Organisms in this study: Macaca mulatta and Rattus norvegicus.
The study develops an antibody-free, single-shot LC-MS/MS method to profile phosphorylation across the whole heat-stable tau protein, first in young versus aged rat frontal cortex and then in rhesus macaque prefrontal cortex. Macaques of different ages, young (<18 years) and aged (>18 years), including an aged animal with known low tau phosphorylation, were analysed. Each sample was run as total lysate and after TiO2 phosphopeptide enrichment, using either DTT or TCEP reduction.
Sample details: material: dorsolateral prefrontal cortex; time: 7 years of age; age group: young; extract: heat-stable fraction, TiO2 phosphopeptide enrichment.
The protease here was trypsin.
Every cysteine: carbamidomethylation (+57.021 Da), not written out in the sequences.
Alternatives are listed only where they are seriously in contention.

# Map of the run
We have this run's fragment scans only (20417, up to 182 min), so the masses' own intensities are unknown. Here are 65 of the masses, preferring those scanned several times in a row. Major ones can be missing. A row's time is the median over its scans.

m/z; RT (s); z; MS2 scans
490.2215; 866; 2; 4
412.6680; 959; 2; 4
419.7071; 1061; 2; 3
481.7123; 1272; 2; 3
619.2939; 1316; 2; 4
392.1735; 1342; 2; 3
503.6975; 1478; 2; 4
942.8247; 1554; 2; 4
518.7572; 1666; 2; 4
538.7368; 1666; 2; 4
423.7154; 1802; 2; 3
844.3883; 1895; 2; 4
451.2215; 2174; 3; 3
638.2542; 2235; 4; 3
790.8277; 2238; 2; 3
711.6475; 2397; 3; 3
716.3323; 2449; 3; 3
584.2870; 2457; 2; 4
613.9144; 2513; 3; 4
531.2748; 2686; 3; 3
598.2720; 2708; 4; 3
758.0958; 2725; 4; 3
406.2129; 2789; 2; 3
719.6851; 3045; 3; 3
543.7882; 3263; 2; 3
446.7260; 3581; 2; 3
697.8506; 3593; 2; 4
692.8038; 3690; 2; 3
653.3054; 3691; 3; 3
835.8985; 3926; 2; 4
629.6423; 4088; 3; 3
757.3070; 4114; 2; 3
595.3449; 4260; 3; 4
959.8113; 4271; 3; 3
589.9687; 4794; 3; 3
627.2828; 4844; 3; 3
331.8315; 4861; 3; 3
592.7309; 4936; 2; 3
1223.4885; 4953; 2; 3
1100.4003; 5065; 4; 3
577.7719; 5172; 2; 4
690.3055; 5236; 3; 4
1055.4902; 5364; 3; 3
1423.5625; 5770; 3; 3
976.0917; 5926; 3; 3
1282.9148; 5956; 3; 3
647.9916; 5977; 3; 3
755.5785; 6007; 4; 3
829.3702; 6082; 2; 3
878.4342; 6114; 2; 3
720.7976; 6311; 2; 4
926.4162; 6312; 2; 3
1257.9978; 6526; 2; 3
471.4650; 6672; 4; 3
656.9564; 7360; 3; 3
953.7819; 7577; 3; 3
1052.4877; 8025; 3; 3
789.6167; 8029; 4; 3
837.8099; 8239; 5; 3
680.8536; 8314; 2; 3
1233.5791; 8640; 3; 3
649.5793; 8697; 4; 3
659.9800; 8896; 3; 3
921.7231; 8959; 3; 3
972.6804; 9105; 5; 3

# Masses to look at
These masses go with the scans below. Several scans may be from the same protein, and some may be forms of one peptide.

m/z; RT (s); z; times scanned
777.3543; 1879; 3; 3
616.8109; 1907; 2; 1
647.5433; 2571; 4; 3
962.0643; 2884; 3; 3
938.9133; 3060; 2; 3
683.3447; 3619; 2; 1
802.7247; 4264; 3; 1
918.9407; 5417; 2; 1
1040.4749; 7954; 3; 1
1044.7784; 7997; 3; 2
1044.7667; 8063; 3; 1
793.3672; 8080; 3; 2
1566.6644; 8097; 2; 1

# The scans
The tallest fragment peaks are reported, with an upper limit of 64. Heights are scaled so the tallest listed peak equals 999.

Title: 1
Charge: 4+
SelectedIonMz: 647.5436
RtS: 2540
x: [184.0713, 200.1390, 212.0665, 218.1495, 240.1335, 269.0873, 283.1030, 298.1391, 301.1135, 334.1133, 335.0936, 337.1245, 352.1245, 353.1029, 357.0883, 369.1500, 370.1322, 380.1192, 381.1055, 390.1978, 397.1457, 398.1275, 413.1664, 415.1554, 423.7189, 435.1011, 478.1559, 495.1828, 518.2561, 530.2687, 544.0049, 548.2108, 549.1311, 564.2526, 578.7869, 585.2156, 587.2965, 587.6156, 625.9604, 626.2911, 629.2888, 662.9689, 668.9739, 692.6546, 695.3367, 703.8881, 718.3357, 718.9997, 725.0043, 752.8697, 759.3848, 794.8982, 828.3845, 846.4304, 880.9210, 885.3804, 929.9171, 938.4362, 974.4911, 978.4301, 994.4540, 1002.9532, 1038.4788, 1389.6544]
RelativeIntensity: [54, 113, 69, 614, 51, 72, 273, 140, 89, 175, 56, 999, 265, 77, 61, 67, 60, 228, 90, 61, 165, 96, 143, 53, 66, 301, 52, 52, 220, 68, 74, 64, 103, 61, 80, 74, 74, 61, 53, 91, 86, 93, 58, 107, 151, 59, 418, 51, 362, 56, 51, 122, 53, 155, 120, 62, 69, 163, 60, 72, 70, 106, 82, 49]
Leading candidate: no reliable match

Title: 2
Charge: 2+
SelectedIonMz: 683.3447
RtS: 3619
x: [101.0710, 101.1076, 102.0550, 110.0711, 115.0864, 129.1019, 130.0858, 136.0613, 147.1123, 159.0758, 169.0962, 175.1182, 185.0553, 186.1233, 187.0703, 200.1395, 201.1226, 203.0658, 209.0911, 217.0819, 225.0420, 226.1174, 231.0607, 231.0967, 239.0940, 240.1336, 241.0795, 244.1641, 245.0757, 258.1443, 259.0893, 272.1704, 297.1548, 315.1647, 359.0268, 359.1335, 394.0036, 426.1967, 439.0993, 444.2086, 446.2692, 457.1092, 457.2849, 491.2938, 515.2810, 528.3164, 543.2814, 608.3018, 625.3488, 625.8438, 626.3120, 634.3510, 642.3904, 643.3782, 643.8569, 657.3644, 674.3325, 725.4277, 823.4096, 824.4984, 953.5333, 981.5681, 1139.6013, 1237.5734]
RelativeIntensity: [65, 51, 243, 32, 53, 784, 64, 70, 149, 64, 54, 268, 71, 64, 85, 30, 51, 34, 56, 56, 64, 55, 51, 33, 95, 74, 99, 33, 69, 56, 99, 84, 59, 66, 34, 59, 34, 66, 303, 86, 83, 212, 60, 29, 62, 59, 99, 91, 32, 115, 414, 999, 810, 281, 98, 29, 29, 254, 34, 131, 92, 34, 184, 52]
Leading candidate: KGEEVT[+79.9663]PVSAIR, 99%
Source protein: 4.1B (EGK_09544, A0A8J8YRG2)
Peaks accounted for: 634.3510: parent-H3PO4 2+ | 642.3904: y6 | 626.3120: b6-H3PO4 | 175.1182: y1 | 725.4277: y7-H3PO4 | 102.0550: imm. E | 1139.6013: y11-H3PO4 | 824.4984: y8-H3PO4 | 241.0795: EE-H2O internal | 259.0893: EE internal | 543.2814: b5 | 953.5333: y9-H3PO4 | 444.2086: b4 | 187.0703: GE internal | 446.2692: y4 | 240.1336: VSA-H2O internal | 426.1967: b4-H2O | 315.1647: b3 | 159.0758: SA internal | 186.1233: b2 | 515.2810: a5 | 528.3164: y5-NH3 | 297.1548: b3-H2O | 258.1443: VSA internal | 169.0962: b2-NH3 | 1237.5734: y11 | 101.1076: a1 | 823.4096: y7 | 231.0967: EE-CO internal | 674.3325: parent-H2O 2+

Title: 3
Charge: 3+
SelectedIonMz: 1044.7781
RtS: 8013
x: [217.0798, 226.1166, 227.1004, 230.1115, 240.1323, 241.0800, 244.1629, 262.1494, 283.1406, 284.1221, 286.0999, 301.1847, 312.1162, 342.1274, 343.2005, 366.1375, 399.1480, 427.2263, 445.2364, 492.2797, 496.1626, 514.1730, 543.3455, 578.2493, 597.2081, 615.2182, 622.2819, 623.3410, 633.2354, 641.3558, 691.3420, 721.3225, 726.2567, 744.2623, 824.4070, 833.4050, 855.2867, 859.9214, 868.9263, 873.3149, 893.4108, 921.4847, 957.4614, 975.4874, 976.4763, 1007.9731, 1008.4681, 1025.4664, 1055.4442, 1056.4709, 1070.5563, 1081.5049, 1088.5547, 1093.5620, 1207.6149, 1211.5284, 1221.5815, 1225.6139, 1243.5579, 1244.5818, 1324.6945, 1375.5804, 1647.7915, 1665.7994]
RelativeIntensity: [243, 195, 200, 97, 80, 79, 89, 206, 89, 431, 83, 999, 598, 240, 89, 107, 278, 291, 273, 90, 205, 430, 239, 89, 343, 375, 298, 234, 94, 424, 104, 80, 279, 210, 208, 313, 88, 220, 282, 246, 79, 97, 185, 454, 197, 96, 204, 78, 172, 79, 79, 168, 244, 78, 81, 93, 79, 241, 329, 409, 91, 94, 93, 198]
Leading candidate: [+42.0106]-AS[+79.9663]ESDTEEFYDAPEDVHLGGGYPVGSPGK, 50%; or [+42.0106]-ASES[+79.9663]DTEEFYDAPEDVHLGGGYPVGSPGK, 35%; or another sequence or form, 15%
Too few site-determining ions to place the modification firmly.
Source protein: WD repeat-containing protein 44 (WDR44, H9ZAC9)
Peaks accounted for under the best match: 301.1847: y3 | 312.1162: b3-H3PO4 | 975.4874: y11 | 284.1221: DAP internal | 514.1730: b5-H3PO4 | 641.3558: y7 | 615.2182: b6-H3PO4 | 833.4050: y17 2+ | 427.2263: y5-H2O | 868.9263: y18 2+ | 399.1480: b4-H3PO4 | 445.2364: y5 | 873.3149: b8-H3PO4 | 1088.5547: y12 | 217.0798: ES internal | 1225.6139: y13 | 342.1274: PED internal | 623.3410: y7-H2O | 859.9214: y18-H2O 2+ | 744.2623: b7-H3PO4 | 824.4070: y17-H2O 2+ | 1008.4681: y20 2+ M+1 | 227.1004: PE internal | 1665.7994: y17 | 957.4614: y11-H2O | 1081.5049: y21 2+ | 1007.9731: y20 2+ | 1647.7915: y17-H2O | 1324.6945: y14 | 578.2493: PEDVH internal | 1207.6149: y13-H2O | 1070.5563: y12-H2O

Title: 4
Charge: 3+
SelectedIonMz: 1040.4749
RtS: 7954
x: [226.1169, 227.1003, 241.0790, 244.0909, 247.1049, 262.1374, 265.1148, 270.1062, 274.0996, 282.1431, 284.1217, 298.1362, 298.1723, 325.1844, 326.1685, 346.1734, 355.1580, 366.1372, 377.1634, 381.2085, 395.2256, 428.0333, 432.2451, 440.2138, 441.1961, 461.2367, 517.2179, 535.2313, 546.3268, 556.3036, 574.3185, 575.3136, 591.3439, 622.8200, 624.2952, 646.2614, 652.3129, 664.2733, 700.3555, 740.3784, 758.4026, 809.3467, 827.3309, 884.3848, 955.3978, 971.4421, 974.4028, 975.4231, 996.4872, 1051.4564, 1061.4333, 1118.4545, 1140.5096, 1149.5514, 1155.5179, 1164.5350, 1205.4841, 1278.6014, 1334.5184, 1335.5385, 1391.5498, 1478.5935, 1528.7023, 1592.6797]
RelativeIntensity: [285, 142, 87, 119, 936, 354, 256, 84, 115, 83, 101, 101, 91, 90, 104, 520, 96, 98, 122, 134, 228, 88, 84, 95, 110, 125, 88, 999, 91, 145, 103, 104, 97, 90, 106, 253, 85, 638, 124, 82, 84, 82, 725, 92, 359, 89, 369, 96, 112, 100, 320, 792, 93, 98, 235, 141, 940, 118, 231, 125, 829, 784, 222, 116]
Leading candidate: unidentified

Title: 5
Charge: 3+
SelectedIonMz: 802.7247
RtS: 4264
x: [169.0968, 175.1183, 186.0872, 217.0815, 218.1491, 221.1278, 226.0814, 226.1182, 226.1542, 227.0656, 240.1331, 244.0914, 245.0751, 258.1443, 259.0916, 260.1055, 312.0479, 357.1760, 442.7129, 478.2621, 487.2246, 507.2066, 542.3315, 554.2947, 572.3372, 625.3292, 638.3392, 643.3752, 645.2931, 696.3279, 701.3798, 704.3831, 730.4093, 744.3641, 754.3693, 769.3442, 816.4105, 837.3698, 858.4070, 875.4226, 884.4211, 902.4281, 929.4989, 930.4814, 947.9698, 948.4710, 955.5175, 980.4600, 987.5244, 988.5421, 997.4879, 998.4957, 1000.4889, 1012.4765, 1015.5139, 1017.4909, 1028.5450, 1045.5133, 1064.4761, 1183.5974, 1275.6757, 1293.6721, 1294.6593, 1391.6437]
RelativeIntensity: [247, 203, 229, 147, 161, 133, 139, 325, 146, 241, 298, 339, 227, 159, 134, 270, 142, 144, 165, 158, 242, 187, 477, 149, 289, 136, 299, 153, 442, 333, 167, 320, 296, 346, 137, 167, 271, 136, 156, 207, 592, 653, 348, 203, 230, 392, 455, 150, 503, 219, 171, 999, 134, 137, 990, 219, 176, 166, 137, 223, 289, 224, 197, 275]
Leading candidate: SRGADSAVGTLPATS[+79.9663]PQSTPVQAK, 85%; or SRGADSAVGTLPAT[+79.9663]SPQSTPVQAK, 5%
Too few site-determining ions to place the modification firmly.
Source protein: Treacle ribosome biogenesis factor 1 (TCOF1, A0A5F8AIZ1)
Peaks accounted for under the best match: 998.4957: b11-NH3 | 1015.5139: b11 | 902.4281: b10 | 884.4211: b10-H2O | 987.5244: a11 | 542.3315: y5 | 955.5175: y9 | 645.2931: b7 | 744.3641: b8 | 244.0914: GAD internal | 696.3279: y13 2+ | 226.1182: PQ internal | 240.1331: SAV-H2O internal | 730.4093: y7 | 1391.6437: y13 | 169.0968: PA internal | 487.2246: b5 | 1293.6721: y13-H3PO4 | 1183.5974: b13 | 442.7129: b10-H2O 2+ | 218.1491: y2 | 258.1443: SAV internal | 478.2621: y9 2+ | 643.3752: y6

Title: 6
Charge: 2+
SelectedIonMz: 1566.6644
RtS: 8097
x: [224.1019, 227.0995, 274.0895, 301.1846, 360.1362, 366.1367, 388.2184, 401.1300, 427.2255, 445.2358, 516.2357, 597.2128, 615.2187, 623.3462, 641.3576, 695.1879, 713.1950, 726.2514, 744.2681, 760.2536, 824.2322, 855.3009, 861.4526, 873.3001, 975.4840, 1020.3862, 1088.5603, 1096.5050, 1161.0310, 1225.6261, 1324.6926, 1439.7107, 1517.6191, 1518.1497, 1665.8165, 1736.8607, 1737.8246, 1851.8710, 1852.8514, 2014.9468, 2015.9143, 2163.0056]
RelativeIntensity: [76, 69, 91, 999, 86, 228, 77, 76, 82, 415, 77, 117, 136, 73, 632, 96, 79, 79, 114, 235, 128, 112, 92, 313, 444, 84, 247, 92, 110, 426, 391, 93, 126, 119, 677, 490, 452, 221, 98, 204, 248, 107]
Leading candidate: [+42.0106]-ASES[+79.9663]DTEEFYDAPEDVHLGGGYPVGSPGK, 55%; or [+42.0106]-AS[+79.9663]ESDTEEFYDAPEDVHLGGGYPVGSPGK, 30%; or [+42.0106]-ASESDT[+79.9663]EEFYDAPEDVHLGGGYPVGSPGK, 10%
Too few site-determining ions to place the modification firmly.
Source protein: WD repeat-containing protein 44 (WDR44, H9ZAC9)
Peaks accounted for under the best match: 301.1846: y3 | 1665.8165: y17 | 641.3576: y7 | 1736.8607: y18 | 975.4840: y11 | 1225.6261: y13 | 445.2358: y5 | 1324.6926: y14 | 873.3001: b8-H3PO4 | 1088.5603: y12 | 1851.8710: y19 | 2014.9468: y20 | 615.2187: b6-H3PO4 | 824.2322: b7-H2O | 744.2681: b7-H3PO4 | 695.1879: b6-H2O | 1439.7107: y15 | 861.4526: y9 | 360.1362: TEE internal | 1020.3862: b9-H3PO4 | 427.2255: y5-H2O | 713.1950: b6 | 388.2184: y4 | 623.3462: y7-H2O | 227.0995: PE internal

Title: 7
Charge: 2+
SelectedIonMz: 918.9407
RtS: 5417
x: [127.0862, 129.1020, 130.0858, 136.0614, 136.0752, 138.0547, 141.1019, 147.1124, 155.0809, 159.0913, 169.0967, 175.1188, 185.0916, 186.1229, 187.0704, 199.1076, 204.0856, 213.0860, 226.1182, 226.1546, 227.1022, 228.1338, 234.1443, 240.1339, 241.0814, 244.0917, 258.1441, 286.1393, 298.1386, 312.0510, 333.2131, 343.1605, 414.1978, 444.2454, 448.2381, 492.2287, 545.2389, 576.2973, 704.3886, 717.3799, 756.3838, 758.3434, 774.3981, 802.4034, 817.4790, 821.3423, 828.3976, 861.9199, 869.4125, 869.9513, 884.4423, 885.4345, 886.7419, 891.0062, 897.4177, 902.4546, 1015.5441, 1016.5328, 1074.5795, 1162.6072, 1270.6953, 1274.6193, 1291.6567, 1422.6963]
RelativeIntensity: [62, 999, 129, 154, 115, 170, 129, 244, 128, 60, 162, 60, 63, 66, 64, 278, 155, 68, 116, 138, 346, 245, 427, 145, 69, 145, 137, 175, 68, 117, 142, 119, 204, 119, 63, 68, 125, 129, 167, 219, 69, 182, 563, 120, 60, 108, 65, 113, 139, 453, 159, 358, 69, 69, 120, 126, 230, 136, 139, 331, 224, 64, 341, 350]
Leading candidate: VGNES[+79.9663]PVQELKQDVSK, 99%
Source protein: WD repeat-containing protein 44 (WDR44, H9ZAC9)
Peaks accounted for: 129.1020: a2 | 869.9513: parent-H3PO4 2+ | 234.1443: y2 | 1291.6567: b12-H3PO4 | 147.1124: y1 | 1270.6953: y11 | 704.3886: y6 | 333.2131: y3 | 869.4125: y15 2+ | 1074.5795: y9 | 130.0858: y1-NH3 | 576.2973: y5 | 343.1605: QDV internal | 448.2381: y4 | 817.4790: y7
Likely interfering peptide: ADVQMEFIQGPKEESK, charge 2, m/z 918.45; its peaks: 187.0704: b2 | 286.1393: b3 | 414.1978: b4 | 492.2287: y4 | 545.2389: b5 | 717.3799: y6 | 774.3981: y7 | 821.3423: b7 | 902.4546: y8 | 1015.5441: y9 | 1162.6072: y10 | 1422.6963: y12

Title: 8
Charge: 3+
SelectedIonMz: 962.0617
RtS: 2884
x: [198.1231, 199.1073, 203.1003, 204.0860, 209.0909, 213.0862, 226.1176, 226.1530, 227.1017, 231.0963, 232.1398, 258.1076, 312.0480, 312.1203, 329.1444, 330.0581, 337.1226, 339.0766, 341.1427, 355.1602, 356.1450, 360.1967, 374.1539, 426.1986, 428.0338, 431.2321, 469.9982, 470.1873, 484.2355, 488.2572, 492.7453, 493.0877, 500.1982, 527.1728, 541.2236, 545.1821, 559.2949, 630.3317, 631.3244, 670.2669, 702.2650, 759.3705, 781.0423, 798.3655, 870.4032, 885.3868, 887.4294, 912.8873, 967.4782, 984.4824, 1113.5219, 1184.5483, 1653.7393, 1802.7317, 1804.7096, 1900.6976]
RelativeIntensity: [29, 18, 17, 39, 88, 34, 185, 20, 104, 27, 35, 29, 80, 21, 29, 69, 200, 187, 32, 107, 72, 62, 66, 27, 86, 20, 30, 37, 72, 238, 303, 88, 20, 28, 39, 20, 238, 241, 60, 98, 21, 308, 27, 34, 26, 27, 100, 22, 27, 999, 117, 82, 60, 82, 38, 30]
Leading candidate: [+42.0106]-TTESGS[+79.9663]DSESKPDQEAEPQEAAGAQGR, 30%; or [+42.0106]-TTESGSDSES[+79.9663]KPDQEAEPQEAAGAQGR, 25%; or [+42.0106]-TTESGSDS[+79.9663]ESKPDQEAEPQEAAGAQGR, 20%; or [+42.0106]-TTES[+79.9663]GSDSESKPDQEAEPQEAAGAQGR, 15%
Too few site-determining ions to place the modification firmly.
Source protein: 4.1B (EGK_09544, A0A8J8YRG2)
Peaks accounted for under the best match: 984.4824: y10 | 759.3705: y8 | 492.7453: y10 2+ | 630.3317: y7 | 488.2572: y5 | 559.2949: y6 | 226.1176: PQ internal | 1113.5219: y11 | 355.1602: EPQ internal | 227.1017: b2-H2O | 887.4294: y9 | 670.2669: PDQEAE internal | 1802.7317: b17-H3PO4 | 1184.5483: y12 | 484.2355: y10-NH3 2+ | 356.1450: b3-H2O | 374.1539: b3 | 360.1967: y3 | 1653.7393: y16 | 541.2236: PDQEA internal | 470.1873: PDQE internal | 232.1398: y2 | 213.0862: PD internal | 341.1427: PDQ internal | 1900.6976: b17 | 329.1444: QEA internal | 198.1231: PQ-CO internal | 258.1076: QE internal | 426.1986: AEPQ internal | 231.0963: TE internal | 870.4032: y9-NH3 | 431.2321: y4 | 500.1982: b5-H2O | 226.1530: KP internal | 203.1003: TE-CO internal

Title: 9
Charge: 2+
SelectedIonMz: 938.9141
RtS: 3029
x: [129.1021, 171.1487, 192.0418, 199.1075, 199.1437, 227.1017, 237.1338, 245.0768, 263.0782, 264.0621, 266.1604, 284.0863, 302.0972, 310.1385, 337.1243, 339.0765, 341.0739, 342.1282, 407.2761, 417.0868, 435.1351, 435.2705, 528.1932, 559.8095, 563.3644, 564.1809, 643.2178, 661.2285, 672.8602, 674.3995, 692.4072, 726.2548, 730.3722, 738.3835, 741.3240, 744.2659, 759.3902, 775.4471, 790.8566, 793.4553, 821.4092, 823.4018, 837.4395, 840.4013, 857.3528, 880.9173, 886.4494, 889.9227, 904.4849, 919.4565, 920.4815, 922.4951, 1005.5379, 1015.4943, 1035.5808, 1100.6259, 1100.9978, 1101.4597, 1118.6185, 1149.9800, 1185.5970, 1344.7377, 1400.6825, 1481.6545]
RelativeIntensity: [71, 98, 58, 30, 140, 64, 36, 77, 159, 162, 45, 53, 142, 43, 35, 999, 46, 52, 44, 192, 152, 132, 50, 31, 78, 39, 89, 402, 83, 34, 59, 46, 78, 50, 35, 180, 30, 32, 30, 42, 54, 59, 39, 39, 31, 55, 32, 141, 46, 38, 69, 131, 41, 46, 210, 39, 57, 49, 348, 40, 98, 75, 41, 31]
Leading candidate: VVVHKETEIT[+79.9663]PEDGED, 99%
Source protein: 4.1B (EGK_09544, A0A8J8YRG2)
Peaks accounted for: 661.2285: y6 | 1118.6185: b10-H3PO4 | 1035.5808: b9 | 744.2659: y7-H3PO4 | 435.1351: y4 | 302.0972: y3-H2O | 889.9227: parent-H3PO4 2+ | 199.1437: b2 | 435.2705: b4 | 922.4951: b8 | 171.1487: a2 | 643.2178: y6-H2O | 672.8602: b12-H3PO4 2+ | 563.3644: b5 | 730.3722: b13-H3PO4 2+ | 245.0768: y2-H2O | 227.1017: PE internal | 692.4072: b6 | 823.4018: b15-H3PO4 2+ | 342.1282: PED internal | 528.1932: PEDGE internal | 904.4849: b8-H2O | 266.1604: HK internal | 407.2761: a4 | 793.4553: b7 | 564.1809: y5 | 237.1338: VH internal | 741.3240: y13-H3PO4 2+ | 674.3995: b6-H2O | 775.4471: b7-H2O | 857.3528: y8-H3PO4 | 559.8095: b10-H3PO4 2+ | 790.8566: y14-H3PO4 2+ | 199.1075: PE-CO internal

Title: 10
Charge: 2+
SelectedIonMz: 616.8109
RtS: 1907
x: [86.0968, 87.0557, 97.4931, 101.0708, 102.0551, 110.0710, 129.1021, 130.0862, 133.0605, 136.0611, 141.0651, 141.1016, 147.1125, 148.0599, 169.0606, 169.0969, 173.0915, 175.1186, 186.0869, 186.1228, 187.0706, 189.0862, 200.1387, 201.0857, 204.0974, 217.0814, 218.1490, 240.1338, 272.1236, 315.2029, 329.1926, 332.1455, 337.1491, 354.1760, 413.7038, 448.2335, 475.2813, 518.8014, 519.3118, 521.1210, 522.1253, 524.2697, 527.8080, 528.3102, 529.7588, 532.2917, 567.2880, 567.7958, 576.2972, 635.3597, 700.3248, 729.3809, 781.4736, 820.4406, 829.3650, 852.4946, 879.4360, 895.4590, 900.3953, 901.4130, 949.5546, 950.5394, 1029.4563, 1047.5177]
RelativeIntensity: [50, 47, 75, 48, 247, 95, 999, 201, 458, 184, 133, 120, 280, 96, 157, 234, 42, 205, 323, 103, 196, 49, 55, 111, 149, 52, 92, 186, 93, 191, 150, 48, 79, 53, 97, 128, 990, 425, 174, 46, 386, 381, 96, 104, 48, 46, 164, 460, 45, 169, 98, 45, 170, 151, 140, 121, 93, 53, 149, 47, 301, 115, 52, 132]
Leading candidate: ANPAAVRAS[+79.9663]PAK, 99%
Source protein: Treacle ribosome biogenesis factor 1 (TCOF1, A0A5F8AIZ1)
Peaks accounted for: 129.1021: y1-H2O | 475.2813: y10-H3PO4 2+ | 524.2697: y10 2+ | 186.0869: b2 | 949.5546: y10-H3PO4 | 147.1125: y1 | 130.0862: y1-NH3 | 315.2029: y3 | 240.1338: PAA internal | 169.0606: b2-NH3 | 820.4406: b9-H3PO4 | 852.4946: y9-H3PO4 | 879.4360: y8 | 218.1490: y2 | 337.1491: b4-NH3 | 200.1387: y2-H2O | 354.1760: b4 | 87.0557: imm. N

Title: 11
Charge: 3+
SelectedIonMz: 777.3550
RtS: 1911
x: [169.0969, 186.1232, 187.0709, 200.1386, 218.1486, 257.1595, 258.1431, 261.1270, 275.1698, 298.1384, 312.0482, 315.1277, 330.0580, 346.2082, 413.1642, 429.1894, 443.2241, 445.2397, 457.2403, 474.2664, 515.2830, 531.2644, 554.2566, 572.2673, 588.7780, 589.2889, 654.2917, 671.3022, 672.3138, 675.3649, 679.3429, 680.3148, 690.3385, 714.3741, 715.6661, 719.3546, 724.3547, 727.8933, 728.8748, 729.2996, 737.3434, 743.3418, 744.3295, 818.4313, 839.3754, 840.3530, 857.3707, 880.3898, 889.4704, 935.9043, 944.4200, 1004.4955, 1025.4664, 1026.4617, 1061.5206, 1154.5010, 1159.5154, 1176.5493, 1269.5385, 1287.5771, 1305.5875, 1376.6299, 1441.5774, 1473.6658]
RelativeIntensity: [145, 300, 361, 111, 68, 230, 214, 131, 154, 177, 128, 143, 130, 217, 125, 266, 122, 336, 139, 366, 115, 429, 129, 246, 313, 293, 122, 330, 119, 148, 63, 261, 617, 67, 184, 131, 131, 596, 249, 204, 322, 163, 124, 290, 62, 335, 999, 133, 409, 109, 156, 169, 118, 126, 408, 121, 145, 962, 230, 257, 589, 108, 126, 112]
Leading candidate: ADAGKDANNPAEDGDAKTDQAQK, 99%
Source protein: Non-histone chromosomal protein HMG-17 (Hmgn2, P18437, Rattus norvegicus)
Peaks accounted for: 857.3707: b9 | 1176.5493: y11 | 690.3385: y6 | 1305.5875: y12 | 531.2644: y10 2+ | 889.4704: y8 | 1061.5206: y10 | 474.2664: y4 | 187.0709: b2 | 445.2397: y8 2+ | 840.3530: b9-NH3 | 737.3434: y14 2+ | 588.7780: y11 2+ | 186.1232: GK internal | 589.2889: y5 | 818.4313: y7 | 429.1894: b9 2+ | 1287.5771: y12-H2O | 572.2673: y5-NH3 | 257.1595: y2-H2O | 1269.5385: b13 | 346.2082: y3 | 258.1431: y2-NH3 | 298.1384: PAE internal | 1004.4955: y9 | 743.3418: b8 | 944.4200: y18 2+ | 275.1698: y2 | 169.0969: PA internal | 1159.5154: y11-NH3 | 315.1277: b4 | 457.2403: y4-NH3 | 1026.4617: b11 M+1 | 1441.5774: b15 | 413.1642: PAED internal | 443.2241: b5 | 1154.5010: b12 | 1025.4664: b11 | 1473.6658: y14 | 200.1386: AK internal | 935.9043: y18-NH3 2+ | 1376.6299: y13 | 839.3754: b9-H2O

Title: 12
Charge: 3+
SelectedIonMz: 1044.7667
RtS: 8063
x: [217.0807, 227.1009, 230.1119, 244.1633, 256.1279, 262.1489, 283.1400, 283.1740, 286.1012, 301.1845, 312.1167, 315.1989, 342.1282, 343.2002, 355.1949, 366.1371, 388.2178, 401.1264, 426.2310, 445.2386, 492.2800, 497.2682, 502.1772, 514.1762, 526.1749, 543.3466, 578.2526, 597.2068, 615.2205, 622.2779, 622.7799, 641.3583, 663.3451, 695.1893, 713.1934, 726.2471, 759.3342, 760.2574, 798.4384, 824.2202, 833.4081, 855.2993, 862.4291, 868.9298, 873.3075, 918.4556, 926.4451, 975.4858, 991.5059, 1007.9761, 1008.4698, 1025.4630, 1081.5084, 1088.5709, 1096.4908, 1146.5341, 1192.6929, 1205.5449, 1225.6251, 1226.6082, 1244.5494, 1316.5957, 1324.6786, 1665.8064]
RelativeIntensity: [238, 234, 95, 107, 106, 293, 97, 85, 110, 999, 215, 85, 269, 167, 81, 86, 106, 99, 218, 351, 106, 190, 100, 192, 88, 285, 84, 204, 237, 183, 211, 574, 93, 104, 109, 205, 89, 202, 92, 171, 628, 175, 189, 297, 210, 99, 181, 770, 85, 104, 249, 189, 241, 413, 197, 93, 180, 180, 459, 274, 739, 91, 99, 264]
Leading candidate: [+42.0106]-AS[+79.9663]ESDTEEFYDAPEDVHLGGGYPVGSPGK, 50%; or [+42.0106]-ASES[+79.9663]DTEEFYDAPEDVHLGGGYPVGSPGK, 45%
Too few site-determining ions to place the modification firmly.
Source protein: WD repeat-containing protein 44 (WDR44, H9ZAC9)
Peaks accounted for under the best match: 301.1845: y3 | 975.4858: y11 | 833.4081: y17 2+ | 641.3583: y7 | 1225.6251: y13 | 1088.5709: y12 | 445.2386: y5 | 868.9298: y18 2+ | 342.1282: PED internal | 1665.8064: y17 | 1081.5084: y21 2+ | 217.0807: ES internal | 615.2205: b6-H3PO4 | 227.1009: PE internal | 312.1167: b3-H3PO4 | 873.3075: b8-H3PO4 | 514.1762: b5-H3PO4 | 926.4451: y19 2+ | 824.2202: b7-H2O | 713.1934: b6 | 388.2178: y4 | 695.1893: b6-H2O | 1007.9761: y20 2+ | 1324.6786: y14 | 918.4556: y10 | 283.1740: y3-H2O | 578.2526: PEDVH internal

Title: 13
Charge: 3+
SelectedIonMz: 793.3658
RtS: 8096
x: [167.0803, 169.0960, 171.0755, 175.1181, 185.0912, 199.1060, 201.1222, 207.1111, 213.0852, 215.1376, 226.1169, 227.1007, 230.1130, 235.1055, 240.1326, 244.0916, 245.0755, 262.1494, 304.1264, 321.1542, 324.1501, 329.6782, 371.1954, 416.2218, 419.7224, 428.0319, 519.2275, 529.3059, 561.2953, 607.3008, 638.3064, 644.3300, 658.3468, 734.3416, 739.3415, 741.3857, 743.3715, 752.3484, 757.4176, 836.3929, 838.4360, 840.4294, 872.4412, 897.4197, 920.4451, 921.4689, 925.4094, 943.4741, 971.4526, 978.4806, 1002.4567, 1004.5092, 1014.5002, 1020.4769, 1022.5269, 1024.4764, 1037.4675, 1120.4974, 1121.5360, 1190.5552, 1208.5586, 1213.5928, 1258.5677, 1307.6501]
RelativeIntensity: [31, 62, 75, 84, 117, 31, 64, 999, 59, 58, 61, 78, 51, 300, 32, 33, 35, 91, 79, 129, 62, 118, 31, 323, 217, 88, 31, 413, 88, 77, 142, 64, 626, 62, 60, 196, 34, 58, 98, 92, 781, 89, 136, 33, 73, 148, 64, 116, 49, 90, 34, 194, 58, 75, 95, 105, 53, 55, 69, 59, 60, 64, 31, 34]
Leading candidate: SFSTGADLGHWVTT[+79.9663]PPDIPGSR, 75%; or SFGSGTELGHWVT[+79.9663]TPPDIPGSR, 20%; or SFSTGADLGHWVT[+79.9663]TPPDIPGSR, 5%
Source protein: Mitochondrial outer membrane protein SLC25A46 (SLC25A46, I0FL96), if the peptide is right
Peaks accounted for under the best match: 207.1111: a2 | 838.4360: y8 | 529.3059: y5 | 416.2218: y4 | 235.1055: b2 | 419.7224: y8 2+ | 741.3857: y7 | 921.4689: y9-H3PO4 | 185.0912: PD-CO internal | 1022.5269: y10-H3PO4 | 262.1494: y2 | 561.2953: y11-H3PO4 2+ | 175.1181: y1 | 304.1264: b3-H2O | 201.1222: VT internal | 644.3300: y6 | 213.0852: PD internal | 1120.4974: y10 | 230.1130: TGA internal | 244.0916: GAD internal | 1258.5677: b12 | 371.1954: y7 2+

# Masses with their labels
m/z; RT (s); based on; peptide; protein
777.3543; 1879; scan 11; ADAGKDANNPAEDGDAKTDQAQK; Hmgn2
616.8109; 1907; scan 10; ANPAAVRAS[+79.9663]PAK; TCOF1
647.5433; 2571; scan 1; unlabelled; -
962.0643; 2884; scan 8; [+42.0106]-TTESGS[+79.9663]DSESKPDQEAEPQEAAGAQGR (site uncertain); 4.1B (A0A8J8YRG2)
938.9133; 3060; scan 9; VVVHKETEIT[+79.9663]PEDGED; 4.1B (A0A8J8YRG2)
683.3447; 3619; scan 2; KGEEVT[+79.9663]PVSAIR; 4.1B (A0A8J8YRG2)
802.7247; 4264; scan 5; SRGADSAVGTLPATS[+79.9663]PQSTPVQAK (site uncertain); TCOF1
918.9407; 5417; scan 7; VGNES[+79.9663]PVQELKQDVSK; WDR44
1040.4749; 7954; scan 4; unlabelled; -
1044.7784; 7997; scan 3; [+42.0106]-AS[+79.9663]ESDTEEFYDAPEDVHLGGGYPVGSPGK (site uncertain); WDR44
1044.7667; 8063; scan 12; [+42.0106]-AS[+79.9663]ESDTEEFYDAPEDVHLGGGYPVGSPGK (site uncertain); WDR44
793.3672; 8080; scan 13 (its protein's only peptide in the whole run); SFSTGADLGHWVTT[+79.9663]PPDIPGSR (uncertain); SLC25A46, if the peptide is right (rests on one peptide)
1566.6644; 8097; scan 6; [+42.0106]-ASES[+79.9663]DTEEFYDAPEDVHLGGGYPVGSPGK (site uncertain); WDR44

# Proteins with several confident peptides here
- Scans 2, 8 and 9: 3 peptides of 4.1B (EGK_09544, A0A8J8YRG2). These scans cover residues 2-28, 487-498 and 1072-1087 of its 1087 residues.
- Scans 3, 6, 7 and 12: 2 peptides of WD repeat-containing protein 44 (WDR44, H9ZAC9). These scans cover residues 2-30 and 46-61 of its 912 residues.
- Scans 5 and 10: 2 peptides of Treacle ribosome biogenesis factor 1 (TCOF1, A0A5F8AIZ1). These scans cover residues 916-927 and 1299-1322 of its 1652 residues.